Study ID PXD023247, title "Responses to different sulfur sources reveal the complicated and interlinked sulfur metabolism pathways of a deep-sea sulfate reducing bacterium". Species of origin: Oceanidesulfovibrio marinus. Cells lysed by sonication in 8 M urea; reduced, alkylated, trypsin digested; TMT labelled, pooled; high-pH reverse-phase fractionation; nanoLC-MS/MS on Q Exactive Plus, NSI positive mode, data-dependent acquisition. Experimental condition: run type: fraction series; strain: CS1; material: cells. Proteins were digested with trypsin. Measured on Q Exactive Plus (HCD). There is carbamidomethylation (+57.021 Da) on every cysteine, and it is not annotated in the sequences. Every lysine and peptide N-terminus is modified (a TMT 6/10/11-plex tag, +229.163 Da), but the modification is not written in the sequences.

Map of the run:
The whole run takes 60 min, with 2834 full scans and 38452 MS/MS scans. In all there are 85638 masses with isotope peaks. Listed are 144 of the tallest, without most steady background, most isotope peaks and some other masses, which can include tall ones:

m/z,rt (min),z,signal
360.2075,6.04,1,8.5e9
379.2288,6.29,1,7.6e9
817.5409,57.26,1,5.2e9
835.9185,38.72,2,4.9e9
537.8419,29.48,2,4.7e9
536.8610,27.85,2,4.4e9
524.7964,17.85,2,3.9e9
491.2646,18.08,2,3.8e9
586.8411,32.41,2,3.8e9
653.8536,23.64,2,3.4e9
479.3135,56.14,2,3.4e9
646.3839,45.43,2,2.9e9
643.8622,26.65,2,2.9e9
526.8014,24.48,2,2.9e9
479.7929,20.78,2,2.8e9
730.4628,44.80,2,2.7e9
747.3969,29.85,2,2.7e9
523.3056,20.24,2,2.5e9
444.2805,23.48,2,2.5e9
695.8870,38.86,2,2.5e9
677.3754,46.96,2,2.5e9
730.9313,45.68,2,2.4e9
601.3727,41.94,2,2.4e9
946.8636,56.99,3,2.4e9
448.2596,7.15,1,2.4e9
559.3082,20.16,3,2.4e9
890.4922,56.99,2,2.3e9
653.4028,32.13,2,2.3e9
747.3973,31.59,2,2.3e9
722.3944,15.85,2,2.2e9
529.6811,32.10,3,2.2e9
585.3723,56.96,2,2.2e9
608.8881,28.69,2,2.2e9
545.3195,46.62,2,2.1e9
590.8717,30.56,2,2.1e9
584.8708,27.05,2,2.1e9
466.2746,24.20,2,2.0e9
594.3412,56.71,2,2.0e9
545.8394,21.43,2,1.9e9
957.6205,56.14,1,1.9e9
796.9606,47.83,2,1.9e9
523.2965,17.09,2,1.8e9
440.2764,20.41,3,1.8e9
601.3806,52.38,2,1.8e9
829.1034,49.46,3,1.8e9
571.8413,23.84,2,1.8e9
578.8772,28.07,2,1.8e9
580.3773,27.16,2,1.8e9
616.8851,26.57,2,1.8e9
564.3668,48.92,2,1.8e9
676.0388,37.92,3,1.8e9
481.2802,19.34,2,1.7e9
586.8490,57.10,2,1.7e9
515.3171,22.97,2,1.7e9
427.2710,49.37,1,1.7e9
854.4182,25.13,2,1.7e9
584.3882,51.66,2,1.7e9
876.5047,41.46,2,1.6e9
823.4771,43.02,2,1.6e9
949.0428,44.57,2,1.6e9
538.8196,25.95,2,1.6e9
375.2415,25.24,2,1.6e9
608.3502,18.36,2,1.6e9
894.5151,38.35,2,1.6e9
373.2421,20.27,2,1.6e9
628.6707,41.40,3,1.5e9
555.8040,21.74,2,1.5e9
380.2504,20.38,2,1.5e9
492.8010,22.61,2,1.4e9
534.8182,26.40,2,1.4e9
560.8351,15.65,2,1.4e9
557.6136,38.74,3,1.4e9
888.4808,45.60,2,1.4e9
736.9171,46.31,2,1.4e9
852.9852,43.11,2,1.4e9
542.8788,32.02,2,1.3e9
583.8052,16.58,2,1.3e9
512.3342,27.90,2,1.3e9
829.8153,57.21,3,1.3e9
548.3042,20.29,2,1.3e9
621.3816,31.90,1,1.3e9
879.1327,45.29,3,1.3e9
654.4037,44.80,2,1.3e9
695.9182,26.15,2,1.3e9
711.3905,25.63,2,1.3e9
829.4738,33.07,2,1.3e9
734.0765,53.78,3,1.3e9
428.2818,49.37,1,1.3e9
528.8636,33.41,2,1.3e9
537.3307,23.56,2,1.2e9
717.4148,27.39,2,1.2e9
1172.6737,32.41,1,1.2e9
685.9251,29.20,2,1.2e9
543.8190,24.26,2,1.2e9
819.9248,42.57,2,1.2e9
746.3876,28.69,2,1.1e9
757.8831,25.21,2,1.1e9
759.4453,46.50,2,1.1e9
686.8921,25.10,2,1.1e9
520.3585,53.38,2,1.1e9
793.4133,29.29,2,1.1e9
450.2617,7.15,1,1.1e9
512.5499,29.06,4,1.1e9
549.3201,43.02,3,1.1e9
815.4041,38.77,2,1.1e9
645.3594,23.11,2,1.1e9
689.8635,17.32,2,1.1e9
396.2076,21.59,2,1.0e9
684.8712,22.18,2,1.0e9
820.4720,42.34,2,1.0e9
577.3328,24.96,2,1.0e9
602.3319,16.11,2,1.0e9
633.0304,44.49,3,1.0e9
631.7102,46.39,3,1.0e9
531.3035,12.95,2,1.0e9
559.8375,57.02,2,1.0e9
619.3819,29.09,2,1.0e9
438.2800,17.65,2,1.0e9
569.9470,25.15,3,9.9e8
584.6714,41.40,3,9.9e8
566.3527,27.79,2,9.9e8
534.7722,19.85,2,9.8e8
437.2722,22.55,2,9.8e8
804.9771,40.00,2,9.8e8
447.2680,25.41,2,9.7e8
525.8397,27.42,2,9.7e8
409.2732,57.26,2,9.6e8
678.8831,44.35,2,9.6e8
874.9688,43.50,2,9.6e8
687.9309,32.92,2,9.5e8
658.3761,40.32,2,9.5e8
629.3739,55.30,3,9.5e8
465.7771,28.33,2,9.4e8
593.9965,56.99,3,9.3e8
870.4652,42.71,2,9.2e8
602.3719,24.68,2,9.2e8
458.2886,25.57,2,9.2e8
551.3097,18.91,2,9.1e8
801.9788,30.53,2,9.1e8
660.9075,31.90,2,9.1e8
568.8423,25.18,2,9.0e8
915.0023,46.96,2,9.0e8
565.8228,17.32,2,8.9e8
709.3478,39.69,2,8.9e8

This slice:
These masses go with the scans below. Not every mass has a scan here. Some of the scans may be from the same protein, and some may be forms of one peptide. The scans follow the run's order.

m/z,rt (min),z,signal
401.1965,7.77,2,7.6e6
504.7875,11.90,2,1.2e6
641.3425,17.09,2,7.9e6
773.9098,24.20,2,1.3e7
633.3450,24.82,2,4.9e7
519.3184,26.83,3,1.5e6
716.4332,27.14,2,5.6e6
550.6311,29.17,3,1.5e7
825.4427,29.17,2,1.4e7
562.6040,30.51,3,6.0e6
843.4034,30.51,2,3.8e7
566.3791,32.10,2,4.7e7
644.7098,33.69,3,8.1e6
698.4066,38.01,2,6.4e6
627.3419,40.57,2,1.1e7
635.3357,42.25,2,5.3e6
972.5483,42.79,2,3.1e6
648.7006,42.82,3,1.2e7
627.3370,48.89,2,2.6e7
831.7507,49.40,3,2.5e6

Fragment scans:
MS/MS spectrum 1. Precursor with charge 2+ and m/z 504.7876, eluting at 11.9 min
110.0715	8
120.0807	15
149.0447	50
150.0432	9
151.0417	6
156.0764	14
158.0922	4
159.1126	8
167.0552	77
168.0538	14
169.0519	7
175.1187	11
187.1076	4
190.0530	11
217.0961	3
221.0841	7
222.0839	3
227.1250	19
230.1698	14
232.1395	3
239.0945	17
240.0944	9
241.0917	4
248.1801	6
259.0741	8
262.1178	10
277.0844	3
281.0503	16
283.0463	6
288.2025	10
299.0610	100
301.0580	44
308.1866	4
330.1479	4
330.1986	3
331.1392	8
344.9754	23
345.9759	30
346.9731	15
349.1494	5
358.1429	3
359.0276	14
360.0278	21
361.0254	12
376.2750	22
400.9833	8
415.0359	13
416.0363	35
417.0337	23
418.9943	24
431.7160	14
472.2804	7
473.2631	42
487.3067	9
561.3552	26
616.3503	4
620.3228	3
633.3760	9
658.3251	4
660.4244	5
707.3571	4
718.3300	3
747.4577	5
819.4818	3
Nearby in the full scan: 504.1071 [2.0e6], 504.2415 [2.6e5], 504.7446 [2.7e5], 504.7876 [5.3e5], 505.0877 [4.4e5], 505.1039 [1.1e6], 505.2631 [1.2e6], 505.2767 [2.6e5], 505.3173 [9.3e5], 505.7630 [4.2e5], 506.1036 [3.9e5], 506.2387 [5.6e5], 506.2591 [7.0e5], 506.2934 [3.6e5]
Best hit: not identified

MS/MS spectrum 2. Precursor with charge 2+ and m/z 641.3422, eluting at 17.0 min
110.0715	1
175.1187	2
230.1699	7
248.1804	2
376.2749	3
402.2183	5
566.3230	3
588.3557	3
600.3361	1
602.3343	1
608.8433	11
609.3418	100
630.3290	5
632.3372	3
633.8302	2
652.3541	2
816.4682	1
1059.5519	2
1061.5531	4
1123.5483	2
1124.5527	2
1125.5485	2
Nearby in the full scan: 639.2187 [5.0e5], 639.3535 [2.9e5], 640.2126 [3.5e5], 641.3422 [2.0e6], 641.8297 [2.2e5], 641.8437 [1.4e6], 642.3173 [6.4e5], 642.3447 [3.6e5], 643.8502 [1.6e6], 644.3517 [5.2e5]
Best hit: GDLDM[Oxidation]EK (90%)
Protein: 5-methyltetrahydropteroyltriglutamate--homocysteine methyltransferase (metE, A0ABX6NJU3)
Fragment ions:
376.2749	y1
652.3541	y3
402.2183	b2
630.3290	b4
588.3557	y3-64
816.4682	y5-64
602.3343	a4
609.3418	precursor-64^2+
632.3372	precursor-18^2+
230.1699	cleaved tag

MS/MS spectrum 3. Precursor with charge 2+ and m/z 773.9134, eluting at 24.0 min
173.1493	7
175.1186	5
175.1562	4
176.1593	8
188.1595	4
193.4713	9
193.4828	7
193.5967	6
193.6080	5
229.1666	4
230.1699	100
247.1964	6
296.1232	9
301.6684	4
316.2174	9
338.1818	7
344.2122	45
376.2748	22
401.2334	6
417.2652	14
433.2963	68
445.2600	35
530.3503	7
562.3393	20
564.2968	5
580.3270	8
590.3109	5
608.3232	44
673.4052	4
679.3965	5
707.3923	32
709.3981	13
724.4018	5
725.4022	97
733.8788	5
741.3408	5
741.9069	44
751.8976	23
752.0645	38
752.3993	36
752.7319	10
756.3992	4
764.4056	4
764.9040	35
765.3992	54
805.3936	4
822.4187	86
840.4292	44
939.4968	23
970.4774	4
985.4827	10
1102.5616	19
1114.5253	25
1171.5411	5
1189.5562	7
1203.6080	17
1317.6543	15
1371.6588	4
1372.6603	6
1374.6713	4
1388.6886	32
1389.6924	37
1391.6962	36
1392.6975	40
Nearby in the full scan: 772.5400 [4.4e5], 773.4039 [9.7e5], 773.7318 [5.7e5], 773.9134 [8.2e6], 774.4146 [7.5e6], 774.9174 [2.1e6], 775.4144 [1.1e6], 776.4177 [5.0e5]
Best hit: NTYVDYEGK (99%)
Protein: YHS domain-containing protein (DQK91_16950, A0A6P1ZDN8)
Fragment ions:
376.2748	y1
433.2963	y2
562.3393	y3
725.4022	y4
840.4292	y5
939.4968	y6
1102.5616	y7
1203.6080	y8
344.2122	b1
445.2600	b2
608.3232	b3
707.3923	b4
822.4187	b5
985.4827	b6
1114.5253	b7
1171.5411	b8
590.3109	b3-18
805.3936	b5-17
316.2174	a1
417.2652	a2
580.3270	a3
679.3965	a4
764.9040	precursor-18^2+
765.3992	precursor-17^2+
230.1699	cleaved tag

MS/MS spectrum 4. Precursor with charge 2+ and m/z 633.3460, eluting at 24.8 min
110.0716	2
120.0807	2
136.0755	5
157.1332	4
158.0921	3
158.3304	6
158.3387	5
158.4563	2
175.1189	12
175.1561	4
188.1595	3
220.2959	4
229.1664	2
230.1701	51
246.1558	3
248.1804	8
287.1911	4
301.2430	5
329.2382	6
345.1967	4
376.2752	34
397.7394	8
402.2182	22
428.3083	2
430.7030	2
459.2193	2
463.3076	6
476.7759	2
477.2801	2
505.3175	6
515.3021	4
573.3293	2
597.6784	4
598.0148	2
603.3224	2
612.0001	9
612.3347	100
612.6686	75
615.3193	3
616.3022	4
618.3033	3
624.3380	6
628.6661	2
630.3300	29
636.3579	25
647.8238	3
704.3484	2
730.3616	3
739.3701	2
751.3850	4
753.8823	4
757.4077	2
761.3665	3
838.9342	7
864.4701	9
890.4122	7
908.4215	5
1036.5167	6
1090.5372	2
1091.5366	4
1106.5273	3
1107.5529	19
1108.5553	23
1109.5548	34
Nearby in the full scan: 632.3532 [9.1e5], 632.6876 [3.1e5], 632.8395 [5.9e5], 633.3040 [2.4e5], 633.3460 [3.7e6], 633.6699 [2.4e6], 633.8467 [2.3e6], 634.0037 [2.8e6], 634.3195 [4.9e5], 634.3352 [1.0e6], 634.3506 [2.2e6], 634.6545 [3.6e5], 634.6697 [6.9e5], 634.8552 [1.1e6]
Relative to scan 2, this peptide measures about 15.99 Da lighter. The peaks in common include that scan's b2, b4 and y1. Shifted by that mass: scan 2's y3 to 636.3579.
Best hit: GDLDMEK (99%)
Protein: 5-methyltetrahydropteroyltriglutamate--homocysteine methyltransferase (metE, A0ABX6NJU3)
Fragment ions:
376.2752	y1
505.3175	y2
636.3579	y3
751.3850	y4
864.4701	y5
287.1911	b1
402.2182	b2
515.3021	b3
630.3300	b4
761.3665	b5
890.4122	b6
624.3380	precursor-18^2+
230.1701	cleaved tag

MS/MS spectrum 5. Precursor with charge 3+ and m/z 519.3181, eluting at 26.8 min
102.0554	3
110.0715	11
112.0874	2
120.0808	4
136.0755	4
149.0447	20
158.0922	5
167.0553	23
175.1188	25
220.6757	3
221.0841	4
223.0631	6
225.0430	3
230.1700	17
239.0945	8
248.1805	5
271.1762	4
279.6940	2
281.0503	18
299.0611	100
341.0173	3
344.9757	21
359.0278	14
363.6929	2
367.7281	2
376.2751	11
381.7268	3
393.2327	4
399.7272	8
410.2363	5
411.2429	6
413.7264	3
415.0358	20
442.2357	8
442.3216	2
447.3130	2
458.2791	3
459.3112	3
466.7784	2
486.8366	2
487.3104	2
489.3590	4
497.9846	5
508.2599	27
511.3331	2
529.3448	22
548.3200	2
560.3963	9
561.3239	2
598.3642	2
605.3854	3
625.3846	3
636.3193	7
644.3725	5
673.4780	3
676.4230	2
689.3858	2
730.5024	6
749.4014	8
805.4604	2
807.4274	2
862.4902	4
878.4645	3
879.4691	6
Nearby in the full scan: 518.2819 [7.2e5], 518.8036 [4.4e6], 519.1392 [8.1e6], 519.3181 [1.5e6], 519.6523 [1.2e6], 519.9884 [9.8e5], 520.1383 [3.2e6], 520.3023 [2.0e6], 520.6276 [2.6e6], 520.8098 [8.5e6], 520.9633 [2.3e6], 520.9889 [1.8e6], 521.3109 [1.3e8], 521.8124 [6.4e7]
Best hit: IAM[Oxidation]QHGLAIK (90%)
Protein: PTS mannose/fructose/sorbose transporter subunit IIB (DQK91_20880, A0A6P1ZC71)
Fragment ions:
376.2751	y1
489.3590	y2
560.3963	y3
673.4780	y4
730.5024	y5
561.3239	b3
689.3858	b4
413.7264	b5^2+
442.2357	b6^2+
625.3846	b4-64
497.9846	precursor-64^3+
110.0715	H immonium
230.1700	cleaved tag

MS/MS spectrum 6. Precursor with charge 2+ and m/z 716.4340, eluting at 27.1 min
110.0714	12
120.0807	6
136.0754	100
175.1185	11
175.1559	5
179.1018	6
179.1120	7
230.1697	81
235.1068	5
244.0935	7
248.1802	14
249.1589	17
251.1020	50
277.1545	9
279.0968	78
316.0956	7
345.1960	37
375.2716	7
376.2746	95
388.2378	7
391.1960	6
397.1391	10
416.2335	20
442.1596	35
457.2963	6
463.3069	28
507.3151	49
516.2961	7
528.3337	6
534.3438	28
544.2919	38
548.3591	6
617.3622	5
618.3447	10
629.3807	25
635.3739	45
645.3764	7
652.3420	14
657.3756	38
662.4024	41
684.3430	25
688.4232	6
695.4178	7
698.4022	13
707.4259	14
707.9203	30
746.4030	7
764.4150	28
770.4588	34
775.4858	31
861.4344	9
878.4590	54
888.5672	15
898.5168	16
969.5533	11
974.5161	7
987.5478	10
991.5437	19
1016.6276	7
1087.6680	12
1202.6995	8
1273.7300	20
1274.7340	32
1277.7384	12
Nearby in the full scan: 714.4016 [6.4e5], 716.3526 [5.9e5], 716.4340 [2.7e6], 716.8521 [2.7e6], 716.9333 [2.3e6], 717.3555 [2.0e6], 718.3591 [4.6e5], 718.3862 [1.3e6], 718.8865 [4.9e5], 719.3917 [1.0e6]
Best hit: DAQLIQASK (99%)
Protein: histidine kinase (DQK91_04870, A0A6P1ZM15)
Fragment ions:
376.2746	y1
463.3069	y2
534.3438	y3
662.4024	y4
775.4858	y5
888.5672	y6
1016.6276	y7
1087.6680	y8
345.1960	b1
416.2335	b2
544.2919	b3
657.3756	b4
770.4588	b5
898.5168	b6
969.5533	b7
645.3764	y4-17
388.2378	a2
516.2961	a3
629.3807	a4
707.4259	precursor-18^2+
707.9203	precursor-17^2+
230.1697	cleaved tag

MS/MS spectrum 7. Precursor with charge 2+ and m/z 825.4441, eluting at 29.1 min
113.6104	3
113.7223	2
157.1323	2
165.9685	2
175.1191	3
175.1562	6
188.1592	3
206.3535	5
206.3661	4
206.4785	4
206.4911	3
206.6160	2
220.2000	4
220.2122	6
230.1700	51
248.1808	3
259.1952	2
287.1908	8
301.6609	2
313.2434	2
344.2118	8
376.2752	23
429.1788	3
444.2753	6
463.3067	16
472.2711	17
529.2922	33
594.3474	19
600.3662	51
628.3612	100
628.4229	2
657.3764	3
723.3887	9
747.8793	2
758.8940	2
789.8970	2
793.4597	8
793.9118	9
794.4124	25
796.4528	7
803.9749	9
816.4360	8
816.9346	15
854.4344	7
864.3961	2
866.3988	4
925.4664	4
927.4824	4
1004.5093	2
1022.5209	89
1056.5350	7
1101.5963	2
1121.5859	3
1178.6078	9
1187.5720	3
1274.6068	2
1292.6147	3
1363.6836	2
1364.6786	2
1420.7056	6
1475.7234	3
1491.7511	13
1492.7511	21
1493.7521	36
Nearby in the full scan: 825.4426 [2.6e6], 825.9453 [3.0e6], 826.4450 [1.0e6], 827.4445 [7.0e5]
Best hit: GGQGVPAMEMSK (99%)
Protein: 5-methyltetrahydropteroyltriglutamate--homocysteine methyltransferase (metE, A0ABX6NJU3)
Fragment ions:
376.2752	y1
463.3067	y2
594.3474	y3
723.3887	y4
854.4344	y5
925.4664	y6
1022.5209	y7
1121.5859	y8
1178.6078	y9
1363.6836	y11
287.1908	b1
344.2118	b2
472.2711	b3
529.2922	b4
628.3612	b5
796.4528	b7
927.4824	b8
1056.5350	b9
1187.5720	b10
1274.6068	b11
1004.5093	y7-18
259.1952	a1
444.2753	a3
600.3662	a5
816.4360	precursor-18^2+
429.1788	int PAME
230.1700	cleaved tag
816.9346	precursor-18^2+ M+1
1364.6786	y11 M+1

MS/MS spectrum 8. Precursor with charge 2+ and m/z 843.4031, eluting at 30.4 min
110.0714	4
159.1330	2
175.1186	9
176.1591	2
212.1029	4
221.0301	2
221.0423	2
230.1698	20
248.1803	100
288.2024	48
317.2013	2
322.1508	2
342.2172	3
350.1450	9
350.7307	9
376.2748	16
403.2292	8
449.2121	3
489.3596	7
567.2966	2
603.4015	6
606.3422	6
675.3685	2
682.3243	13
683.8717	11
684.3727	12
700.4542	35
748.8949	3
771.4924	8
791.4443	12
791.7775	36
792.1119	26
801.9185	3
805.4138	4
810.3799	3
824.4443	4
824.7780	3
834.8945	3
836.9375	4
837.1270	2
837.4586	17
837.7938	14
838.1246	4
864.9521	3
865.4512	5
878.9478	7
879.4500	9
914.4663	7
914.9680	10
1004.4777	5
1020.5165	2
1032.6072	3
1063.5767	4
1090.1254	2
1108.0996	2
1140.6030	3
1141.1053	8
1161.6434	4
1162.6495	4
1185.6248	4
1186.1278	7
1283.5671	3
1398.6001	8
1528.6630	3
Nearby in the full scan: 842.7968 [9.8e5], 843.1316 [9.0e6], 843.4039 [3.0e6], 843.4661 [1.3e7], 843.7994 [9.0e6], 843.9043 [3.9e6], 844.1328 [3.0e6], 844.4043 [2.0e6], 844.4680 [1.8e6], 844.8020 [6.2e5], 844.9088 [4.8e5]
Best hit: SSYDQWTADDLR (99%)
Protein: Uncharacterized protein (E8L03_20360, A0ABX6NNC2)
Fragment ions:
175.1186	y1
288.2024	y2
403.2292	y3
1004.4777	y8
317.2013	b1
567.2966	b3
682.3243	b4
810.3799	b5
1283.5671	b9
1398.6001	b10
834.8945	precursor-17^2+
230.1698	cleaved tag

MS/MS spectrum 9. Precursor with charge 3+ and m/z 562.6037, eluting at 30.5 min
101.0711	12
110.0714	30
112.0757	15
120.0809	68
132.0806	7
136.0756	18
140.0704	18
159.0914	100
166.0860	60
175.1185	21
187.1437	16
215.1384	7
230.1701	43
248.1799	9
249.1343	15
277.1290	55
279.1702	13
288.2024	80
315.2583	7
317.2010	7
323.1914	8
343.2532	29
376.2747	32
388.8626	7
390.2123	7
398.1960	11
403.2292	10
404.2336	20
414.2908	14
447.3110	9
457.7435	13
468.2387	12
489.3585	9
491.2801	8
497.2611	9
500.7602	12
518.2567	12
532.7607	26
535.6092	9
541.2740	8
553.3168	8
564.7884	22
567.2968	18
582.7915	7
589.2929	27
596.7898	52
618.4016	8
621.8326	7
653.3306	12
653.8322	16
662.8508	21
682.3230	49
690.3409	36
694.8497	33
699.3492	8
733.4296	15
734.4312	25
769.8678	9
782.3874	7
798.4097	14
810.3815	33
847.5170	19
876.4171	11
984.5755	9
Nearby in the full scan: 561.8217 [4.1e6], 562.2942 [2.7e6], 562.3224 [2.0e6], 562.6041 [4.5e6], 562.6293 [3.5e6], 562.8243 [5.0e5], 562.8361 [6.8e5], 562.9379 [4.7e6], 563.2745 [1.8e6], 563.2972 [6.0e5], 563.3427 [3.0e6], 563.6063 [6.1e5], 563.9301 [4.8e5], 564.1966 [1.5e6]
The same neutral mass as scan 8, at another charge and at about the same time. The peaks in common include that scan's b1, b3, b4, b5, y1, y2 and y3.
Best hit: SSYDQWTADDLR (99%)
Protein: Uncharacterized protein (E8L03_20360, A0ABX6NNC2)
Fragment ions:
175.1185	y1
288.2024	y2
403.2292	y3
518.2567	y4
589.2929	y5
690.3409	y6
876.4171	y7
317.2010	b1
404.2336	b2
567.2968	b3
682.3230	b4
810.3815	b5
782.3874	a5
101.0711	Q immonium
136.0756	Y immonium
159.0914	W immonium
230.1701	cleaved tag

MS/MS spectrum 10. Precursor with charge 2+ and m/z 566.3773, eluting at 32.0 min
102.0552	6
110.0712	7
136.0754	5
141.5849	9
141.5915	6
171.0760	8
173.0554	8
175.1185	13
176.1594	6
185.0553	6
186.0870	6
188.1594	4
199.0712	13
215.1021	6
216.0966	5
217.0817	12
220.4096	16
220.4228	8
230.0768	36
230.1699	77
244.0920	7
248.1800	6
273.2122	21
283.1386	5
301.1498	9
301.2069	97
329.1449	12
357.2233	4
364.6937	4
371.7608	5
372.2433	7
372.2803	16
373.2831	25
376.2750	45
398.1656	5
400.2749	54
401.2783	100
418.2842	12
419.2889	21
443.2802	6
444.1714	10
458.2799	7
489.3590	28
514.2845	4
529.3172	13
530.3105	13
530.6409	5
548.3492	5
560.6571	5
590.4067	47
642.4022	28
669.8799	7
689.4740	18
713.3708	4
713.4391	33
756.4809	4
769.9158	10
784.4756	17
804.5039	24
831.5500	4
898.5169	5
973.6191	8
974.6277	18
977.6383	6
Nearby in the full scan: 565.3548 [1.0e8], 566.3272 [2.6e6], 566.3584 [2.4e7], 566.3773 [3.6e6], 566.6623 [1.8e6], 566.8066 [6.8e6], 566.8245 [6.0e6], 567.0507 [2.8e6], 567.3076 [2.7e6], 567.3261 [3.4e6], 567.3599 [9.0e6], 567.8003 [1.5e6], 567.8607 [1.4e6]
Best hit: AAASLLK (99%)
Protein: Tol-pal system protein YbgF (ygbF, A0A6P1ZHW9)
Fragment ions:
376.2750	y1
489.3590	y2
689.4740	y4
831.5500	y6
301.2069	b1
372.2433	b2
443.2802	b3
530.3105	b4
756.4809	b6
273.2122	a1
230.1699	cleaved tag
Likely co-fragmented peptide: IDALAANES, 2+, precursor 566.81. Ions: b2 458.2799, b3 529.3172, b4 642.4022, b5 713.4391, b6 784.4756, b7 898.5169

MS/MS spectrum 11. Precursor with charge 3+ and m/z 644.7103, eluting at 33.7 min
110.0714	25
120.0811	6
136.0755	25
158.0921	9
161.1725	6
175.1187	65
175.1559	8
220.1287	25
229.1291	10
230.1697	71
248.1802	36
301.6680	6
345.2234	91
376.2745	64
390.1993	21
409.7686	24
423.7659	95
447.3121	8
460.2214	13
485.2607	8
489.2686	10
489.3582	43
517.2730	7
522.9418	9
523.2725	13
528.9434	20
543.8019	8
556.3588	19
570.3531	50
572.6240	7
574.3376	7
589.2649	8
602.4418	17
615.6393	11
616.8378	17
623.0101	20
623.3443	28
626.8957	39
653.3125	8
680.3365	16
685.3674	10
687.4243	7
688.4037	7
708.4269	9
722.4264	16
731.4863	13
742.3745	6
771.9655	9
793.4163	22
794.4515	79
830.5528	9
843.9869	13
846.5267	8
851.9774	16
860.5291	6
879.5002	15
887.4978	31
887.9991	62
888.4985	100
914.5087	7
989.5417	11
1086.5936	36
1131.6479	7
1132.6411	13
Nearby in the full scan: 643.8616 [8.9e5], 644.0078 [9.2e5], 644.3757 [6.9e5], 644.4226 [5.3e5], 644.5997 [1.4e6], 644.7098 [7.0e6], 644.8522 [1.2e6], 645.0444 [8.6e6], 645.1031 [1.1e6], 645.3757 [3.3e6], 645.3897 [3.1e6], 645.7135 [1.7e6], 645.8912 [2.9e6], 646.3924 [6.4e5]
Best hit: CVKPPVIYGDVAR (99%)
Protein: 5-methyltetrahydropteroyltriglutamate--homocysteine methyltransferase (metE, A0ABX6NJU3)
Fragment ions:
175.1187	y1
345.2234	y3
517.2730	y5
680.3365	y6
793.4163	y7
989.5417	y9
1086.5936	y10
543.8019	y10^2+
722.4264	y11^2+
771.9655	y12^2+
390.1993	b1
489.2686	b2
846.5267	b3
423.7659	b3^2+
570.3531	b6^2+
626.8957	b7^2+
708.4269	b8^2+
794.4515	b10^2+
843.9869	b11^2+
879.5002	b12^2+
158.0921	y1-17
229.1291	y2-17
136.0755	Y immonium
230.1697	cleaved tag

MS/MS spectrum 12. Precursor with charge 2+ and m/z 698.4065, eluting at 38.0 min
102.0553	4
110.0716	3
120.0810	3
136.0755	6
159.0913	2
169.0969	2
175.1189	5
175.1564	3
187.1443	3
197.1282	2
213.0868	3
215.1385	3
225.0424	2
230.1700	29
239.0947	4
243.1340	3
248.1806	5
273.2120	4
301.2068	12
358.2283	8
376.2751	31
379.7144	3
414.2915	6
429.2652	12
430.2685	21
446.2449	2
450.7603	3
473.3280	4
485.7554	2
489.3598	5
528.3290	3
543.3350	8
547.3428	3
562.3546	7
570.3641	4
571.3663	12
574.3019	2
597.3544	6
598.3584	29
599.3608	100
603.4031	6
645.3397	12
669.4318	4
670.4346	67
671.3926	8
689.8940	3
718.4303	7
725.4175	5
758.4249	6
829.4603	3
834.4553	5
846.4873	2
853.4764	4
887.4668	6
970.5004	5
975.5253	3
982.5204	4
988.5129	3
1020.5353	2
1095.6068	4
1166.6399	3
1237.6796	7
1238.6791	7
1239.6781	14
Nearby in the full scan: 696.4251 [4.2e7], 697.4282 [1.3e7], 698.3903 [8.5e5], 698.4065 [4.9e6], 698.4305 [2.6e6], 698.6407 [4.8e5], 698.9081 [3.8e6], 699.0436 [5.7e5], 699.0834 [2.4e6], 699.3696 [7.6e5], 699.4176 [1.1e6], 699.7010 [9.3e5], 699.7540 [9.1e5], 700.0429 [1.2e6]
Best hit: ALEQYWK (99%)
Protein: 5-methyltetrahydropteroyltriglutamate--homocysteine methyltransferase (metE, A0ABX6NJU3)
Fragment ions:
376.2751	y1
562.3546	y2
725.4175	y3
853.4764	y4
982.5204	y5
1095.6068	y6
301.2068	b1
414.2915	b2
543.3350	b3
671.3926	b4
834.4553	b5
1020.5353	b6
273.2120	a1
689.8940	precursor-17^2+
102.0553	E immonium
136.0755	Y immonium
159.0913	W immonium
230.1700	cleaved tag

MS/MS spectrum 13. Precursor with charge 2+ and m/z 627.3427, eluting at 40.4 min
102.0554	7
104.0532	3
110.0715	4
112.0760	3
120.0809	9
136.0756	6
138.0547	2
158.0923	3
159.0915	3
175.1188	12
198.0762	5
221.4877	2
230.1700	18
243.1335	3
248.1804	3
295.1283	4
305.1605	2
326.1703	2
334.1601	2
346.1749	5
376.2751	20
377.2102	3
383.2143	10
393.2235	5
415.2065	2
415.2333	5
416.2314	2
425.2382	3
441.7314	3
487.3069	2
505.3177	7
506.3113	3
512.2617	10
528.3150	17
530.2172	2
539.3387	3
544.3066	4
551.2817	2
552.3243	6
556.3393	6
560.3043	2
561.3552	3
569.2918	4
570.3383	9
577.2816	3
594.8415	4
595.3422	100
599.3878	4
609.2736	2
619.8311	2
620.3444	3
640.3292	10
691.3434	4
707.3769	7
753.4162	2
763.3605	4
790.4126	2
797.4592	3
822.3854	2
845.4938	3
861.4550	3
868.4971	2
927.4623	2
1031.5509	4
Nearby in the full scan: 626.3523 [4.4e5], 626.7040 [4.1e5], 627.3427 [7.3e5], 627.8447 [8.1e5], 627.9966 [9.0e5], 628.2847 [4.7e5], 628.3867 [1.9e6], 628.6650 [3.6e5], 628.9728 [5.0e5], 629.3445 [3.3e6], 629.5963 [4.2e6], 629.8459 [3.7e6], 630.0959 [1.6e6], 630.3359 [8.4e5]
Best hit: M[Oxidation]ELLEAFR (90%)
Protein: 5-methyltetrahydropteroyltriglutamate--homocysteine methyltransferase (metE, A0ABX6NJU3)
Fragment ions:
175.1188	y1
393.2235	y3
377.2102	b1
861.4550	b5
158.0923	y1-17
305.1605	y2-17
797.4592	b5-64
868.4971	b6-64
595.3422	precursor-64^2+
102.0554	E immonium
104.0532	M immonium
120.0809	F immonium
230.1700	cleaved tag

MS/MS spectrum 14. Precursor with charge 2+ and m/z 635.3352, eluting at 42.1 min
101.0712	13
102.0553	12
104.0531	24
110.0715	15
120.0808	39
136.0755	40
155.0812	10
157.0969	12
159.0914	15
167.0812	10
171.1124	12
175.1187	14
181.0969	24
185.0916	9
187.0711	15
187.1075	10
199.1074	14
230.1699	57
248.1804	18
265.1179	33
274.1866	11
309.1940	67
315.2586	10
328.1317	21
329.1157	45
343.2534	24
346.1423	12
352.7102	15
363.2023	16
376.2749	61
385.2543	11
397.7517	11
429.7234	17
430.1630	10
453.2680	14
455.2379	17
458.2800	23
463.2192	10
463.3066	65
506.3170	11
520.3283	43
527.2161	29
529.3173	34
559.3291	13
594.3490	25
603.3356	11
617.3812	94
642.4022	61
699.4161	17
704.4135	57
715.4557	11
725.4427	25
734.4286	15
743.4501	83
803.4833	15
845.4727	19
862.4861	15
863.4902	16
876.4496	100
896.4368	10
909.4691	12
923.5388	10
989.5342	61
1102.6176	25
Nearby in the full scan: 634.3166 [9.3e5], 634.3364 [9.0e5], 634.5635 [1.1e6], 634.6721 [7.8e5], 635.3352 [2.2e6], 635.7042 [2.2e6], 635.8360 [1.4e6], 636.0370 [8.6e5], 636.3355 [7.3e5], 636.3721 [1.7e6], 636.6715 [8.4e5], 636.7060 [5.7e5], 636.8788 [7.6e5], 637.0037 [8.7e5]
Best hit: IDALTPTM[Oxidation]Y (99%)
Protein: 5-methyltetrahydropteroyltriglutamate--homocysteine methyltransferase (metE, A0ABX6NJU3)
Fragment ions:
329.1157	y2
430.1630	y3
527.2161	y4
343.2534	b1
458.2800	b2
529.3173	b3
642.4022	b4
743.4501	b5
265.1179	y2-64
463.2192	y4-64
725.4427	b5-18
923.5388	b7-18
315.2586	a1
715.4557	a5
603.3356	precursor-64^2+
328.1317	int PTM[Oxidation]-18
346.1423	int PTM[Oxidation]
104.0531	M immonium
136.0755	Y immonium
230.1699	cleaved tag

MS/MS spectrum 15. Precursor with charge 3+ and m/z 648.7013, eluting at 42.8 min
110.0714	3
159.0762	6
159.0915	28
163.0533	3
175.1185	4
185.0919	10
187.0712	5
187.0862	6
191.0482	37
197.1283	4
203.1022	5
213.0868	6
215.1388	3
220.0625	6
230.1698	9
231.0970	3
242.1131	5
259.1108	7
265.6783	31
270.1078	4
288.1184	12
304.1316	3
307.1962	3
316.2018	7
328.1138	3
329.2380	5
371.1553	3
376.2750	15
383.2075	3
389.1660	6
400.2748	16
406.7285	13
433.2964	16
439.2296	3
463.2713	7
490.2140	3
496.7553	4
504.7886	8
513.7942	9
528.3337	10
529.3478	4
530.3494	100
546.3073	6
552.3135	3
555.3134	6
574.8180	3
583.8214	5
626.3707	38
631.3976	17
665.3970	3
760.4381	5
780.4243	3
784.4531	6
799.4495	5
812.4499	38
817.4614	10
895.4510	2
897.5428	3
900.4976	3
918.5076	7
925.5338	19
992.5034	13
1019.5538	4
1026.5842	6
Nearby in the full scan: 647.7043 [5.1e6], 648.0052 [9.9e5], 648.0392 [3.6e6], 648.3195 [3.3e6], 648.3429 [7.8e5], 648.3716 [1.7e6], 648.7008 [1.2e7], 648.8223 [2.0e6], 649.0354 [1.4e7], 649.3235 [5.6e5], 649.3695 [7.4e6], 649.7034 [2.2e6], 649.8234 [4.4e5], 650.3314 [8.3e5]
Best hit: VAPEWLTTGETPGK (99%)
Protein: Bacteriophage CI repressor N-terminal domain-containing protein (DQK91_14430, A0A6P1ZEW1)
Fragment ions:
376.2750	y1
433.2964	y2
530.3494	y3
265.6783	y3^2+
631.3976	y4
316.2018	y4^2+
760.4381	y5
817.4614	y6
918.5076	y7
1019.5538	y8
329.2380	b1
400.2748	b2
626.3707	b4
812.4499	b5
925.5338	b6
1026.5842	b7
307.1962	y4-18^2+
799.4495	y6-18
900.4976	y7-18
784.4531	a5
897.5428	a6
159.0762	int TG
185.0919	int TT-18
187.0712	int GE
197.1283	int LT-18
203.1022	int TT
213.0868	int ET-18
215.1388	int LT
231.0970	int ET
270.1078	int TGE-18
288.1184	int TGE
389.1660	int TTGE
159.0915	W immonium
230.1698	cleaved tag

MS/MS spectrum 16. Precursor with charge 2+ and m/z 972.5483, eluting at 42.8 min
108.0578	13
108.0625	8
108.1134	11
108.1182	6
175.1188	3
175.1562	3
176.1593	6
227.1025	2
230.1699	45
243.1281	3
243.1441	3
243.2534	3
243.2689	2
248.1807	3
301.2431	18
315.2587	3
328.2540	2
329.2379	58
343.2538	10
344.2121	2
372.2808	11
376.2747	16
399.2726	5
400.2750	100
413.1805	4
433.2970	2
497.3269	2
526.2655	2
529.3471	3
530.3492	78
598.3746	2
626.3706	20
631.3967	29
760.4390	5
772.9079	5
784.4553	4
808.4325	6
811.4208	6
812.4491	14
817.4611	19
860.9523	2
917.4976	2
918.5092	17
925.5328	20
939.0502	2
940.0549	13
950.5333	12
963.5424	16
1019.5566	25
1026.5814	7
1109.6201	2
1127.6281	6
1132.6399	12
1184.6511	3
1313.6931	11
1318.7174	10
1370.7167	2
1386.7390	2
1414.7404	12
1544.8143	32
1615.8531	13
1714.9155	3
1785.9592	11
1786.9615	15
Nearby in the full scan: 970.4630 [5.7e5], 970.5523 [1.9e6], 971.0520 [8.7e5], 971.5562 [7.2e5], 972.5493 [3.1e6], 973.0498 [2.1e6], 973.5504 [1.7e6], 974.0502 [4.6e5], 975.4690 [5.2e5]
The same neutral mass as scan 15, at another charge and at about the same time. Shared peaks include scan 15's y1, y2, y3, y4, y5, y6, y7 and y8.
Best hit: VAPEWLTTGETPGK (99%)
Protein: Bacteriophage CI repressor N-terminal domain-containing protein (DQK91_14430, A0A6P1ZEW1)
Fragment ions:
376.2747	y1
433.2970	y2
530.3492	y3
631.3967	y4
760.4390	y5
817.4611	y6
918.5092	y7
1019.5566	y8
1132.6399	y9
1318.7174	y10
1544.8143	y12
772.9079	y12^2+
1615.8531	y13
808.4325	y13^2+
329.2379	b1
400.2750	b2
497.3269	b3
626.3706	b4
812.4491	b5
925.5328	b6
1026.5814	b7
1127.6281	b8
1184.6511	b9
1313.6931	b10
1414.7404	b11
1109.6201	b8-18
301.2431	a1
372.2808	a2
598.3746	a4
784.4553	a5
1386.7390	a11
963.5424	precursor-18^2+
227.1025	int PE
413.1805	int PEW
526.2655	int PEWL
230.1699	cleaved tag

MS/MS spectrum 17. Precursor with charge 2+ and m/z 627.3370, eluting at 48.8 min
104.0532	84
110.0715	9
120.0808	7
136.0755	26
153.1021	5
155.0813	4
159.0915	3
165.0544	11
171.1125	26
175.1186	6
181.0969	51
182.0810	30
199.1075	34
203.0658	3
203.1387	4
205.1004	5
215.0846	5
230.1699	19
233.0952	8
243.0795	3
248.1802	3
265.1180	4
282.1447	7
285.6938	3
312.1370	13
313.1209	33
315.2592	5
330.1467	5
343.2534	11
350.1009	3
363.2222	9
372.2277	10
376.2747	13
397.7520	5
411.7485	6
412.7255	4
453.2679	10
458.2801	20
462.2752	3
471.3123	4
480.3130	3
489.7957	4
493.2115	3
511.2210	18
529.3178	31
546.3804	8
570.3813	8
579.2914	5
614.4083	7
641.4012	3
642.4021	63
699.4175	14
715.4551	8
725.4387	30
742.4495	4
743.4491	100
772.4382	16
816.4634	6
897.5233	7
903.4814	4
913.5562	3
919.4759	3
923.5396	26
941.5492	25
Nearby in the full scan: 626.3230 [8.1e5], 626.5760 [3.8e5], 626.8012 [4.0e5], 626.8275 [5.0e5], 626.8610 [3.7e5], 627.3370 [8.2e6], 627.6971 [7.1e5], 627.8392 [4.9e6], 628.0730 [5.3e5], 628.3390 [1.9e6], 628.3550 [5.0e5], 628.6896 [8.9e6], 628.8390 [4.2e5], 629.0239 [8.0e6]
Compared with scan 14, the neutral mass is about 16.00 Da lighter. The peaks in common include that scan's b1, b2, b3, b4 and b5. Moved by the same mass: that scan's y2 to 313.1209, y4 to 511.2210.
Best hit: IDALTPTMY (99%)
Protein: 5-methyltetrahydropteroyltriglutamate--homocysteine methyltransferase (metE, A0ABX6NJU3)
Fragment ions:
182.0810	y1
313.1209	y2
511.2210	y4
343.2534	b1
458.2801	b2
529.3178	b3
642.4021	b4
743.4491	b5
941.5492	b7
493.2115	y4-18
725.4387	b5-18
923.5396	b7-18
315.2592	a1
614.4083	a4
715.4551	a5
913.5562	a7
171.1125	int TP-28
181.0969	int TP-18
199.1075	int TP
205.1004	int TM-28
215.0846	int TM-18
233.0952	int TM
312.1370	int PTM-18
330.1467	int PTM
104.0532	M immonium
136.0755	Y immonium
230.1699	cleaved tag

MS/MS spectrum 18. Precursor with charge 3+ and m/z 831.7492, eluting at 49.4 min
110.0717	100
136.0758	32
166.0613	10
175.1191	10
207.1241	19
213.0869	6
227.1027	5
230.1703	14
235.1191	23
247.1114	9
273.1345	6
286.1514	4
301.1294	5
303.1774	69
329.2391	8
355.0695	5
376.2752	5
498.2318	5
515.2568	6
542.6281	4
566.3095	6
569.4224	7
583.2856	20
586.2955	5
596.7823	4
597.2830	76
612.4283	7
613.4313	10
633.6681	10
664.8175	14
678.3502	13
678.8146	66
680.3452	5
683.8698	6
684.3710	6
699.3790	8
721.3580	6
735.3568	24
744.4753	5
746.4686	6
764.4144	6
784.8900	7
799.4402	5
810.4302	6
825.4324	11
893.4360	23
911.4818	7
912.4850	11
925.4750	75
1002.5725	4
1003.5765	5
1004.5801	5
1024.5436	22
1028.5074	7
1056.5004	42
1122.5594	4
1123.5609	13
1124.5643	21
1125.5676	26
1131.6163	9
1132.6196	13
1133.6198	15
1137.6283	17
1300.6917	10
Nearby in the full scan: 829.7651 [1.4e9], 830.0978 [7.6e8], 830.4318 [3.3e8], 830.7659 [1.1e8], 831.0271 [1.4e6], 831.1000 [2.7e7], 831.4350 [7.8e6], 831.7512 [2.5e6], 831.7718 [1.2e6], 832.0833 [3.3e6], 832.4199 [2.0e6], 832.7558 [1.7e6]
Best hit: WFDTNYHYIVPELAPDQR (99%)
Protein: 5-methyltetrahydropteroyltriglutamate--homocysteine methyltransferase (metE, A0ABX6NJU3)
Fragment ions:
175.1191	y1
303.1774	y2
515.2568	y4
586.2955	y5
699.3790	y6
925.4750	y8
1024.5436	y9
1137.6283	y10
1300.6917	y11
678.3502	b3
893.4360	b5
1056.5004	b6
597.2830	b7^2+
678.8146	b8^2+
735.3568	b9^2+
784.8900	b10^2+
286.1514	y2-17
498.2318	y4-17
1028.5074	a6
213.0869	int PD
227.1027	int PE
273.1345	int YH-28
301.1294	int YH
110.0717	H immonium
136.0758	Y immonium
230.1703	cleaved tag

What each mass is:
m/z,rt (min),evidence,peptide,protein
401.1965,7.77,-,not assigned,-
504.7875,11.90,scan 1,not assigned,-
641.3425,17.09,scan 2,GDLDM[Oxidation]EK,metE
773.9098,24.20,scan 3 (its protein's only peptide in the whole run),NTYVDYEGK,YHS domain-containing protein (A0A6P1ZDN8) (rests on one peptide)
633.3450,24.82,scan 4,GDLDMEK,metE
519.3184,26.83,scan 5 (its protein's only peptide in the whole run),IAM[Oxidation]QHGLAIK,PTS mannose/fructose/sorbose transporter subunit IIB (A0A6P1ZC71) (rests on one peptide)
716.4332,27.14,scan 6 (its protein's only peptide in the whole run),DAQLIQASK,histidine kinase (A0A6P1ZM15) (rests on one peptide)
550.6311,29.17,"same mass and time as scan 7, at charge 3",GGQGVPAMEMSK,metE
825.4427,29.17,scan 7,GGQGVPAMEMSK,metE
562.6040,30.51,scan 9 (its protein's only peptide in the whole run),SSYDQWTADDLR,Uncharacterized protein (A0ABX6NNC2) (rests on one peptide)
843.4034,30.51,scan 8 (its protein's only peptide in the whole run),SSYDQWTADDLR,Uncharacterized protein (A0ABX6NNC2) (rests on one peptide)
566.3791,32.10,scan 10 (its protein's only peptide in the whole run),AAASLLK,ygbF (rests on one peptide)
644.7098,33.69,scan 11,CVKPPVIYGDVAR,metE
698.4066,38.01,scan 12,ALEQYWK,metE
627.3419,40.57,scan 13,M[Oxidation]ELLEAFR,metE
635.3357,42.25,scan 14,IDALTPTM[Oxidation]Y,metE
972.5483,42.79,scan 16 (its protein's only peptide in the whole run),VAPEWLTTGETPGK,Bacteriophage CI repressor N-terminal domain-containing protein (A0A6P1ZEW1) (rests on one peptide)
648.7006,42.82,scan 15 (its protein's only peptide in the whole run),VAPEWLTTGETPGK,Bacteriophage CI repressor N-terminal domain-containing protein (A0A6P1ZEW1) (rests on one peptide)
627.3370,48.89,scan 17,IDALTPTMY,metE
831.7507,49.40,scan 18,WFDTNYHYIVPELAPDQR,metE

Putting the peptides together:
- Scans 2, 4, 7, 11, 12, 13, 14, 17 and 18: 7 peptides of 5-methyltetrahydropteroyltriglutamate--homocysteine methyltransferase (metE, A0ABX6NJU3). These scans cover residues 20-26, 100-129, 402-410, 456-462, 522-534 and 677-684 of its 762 residues.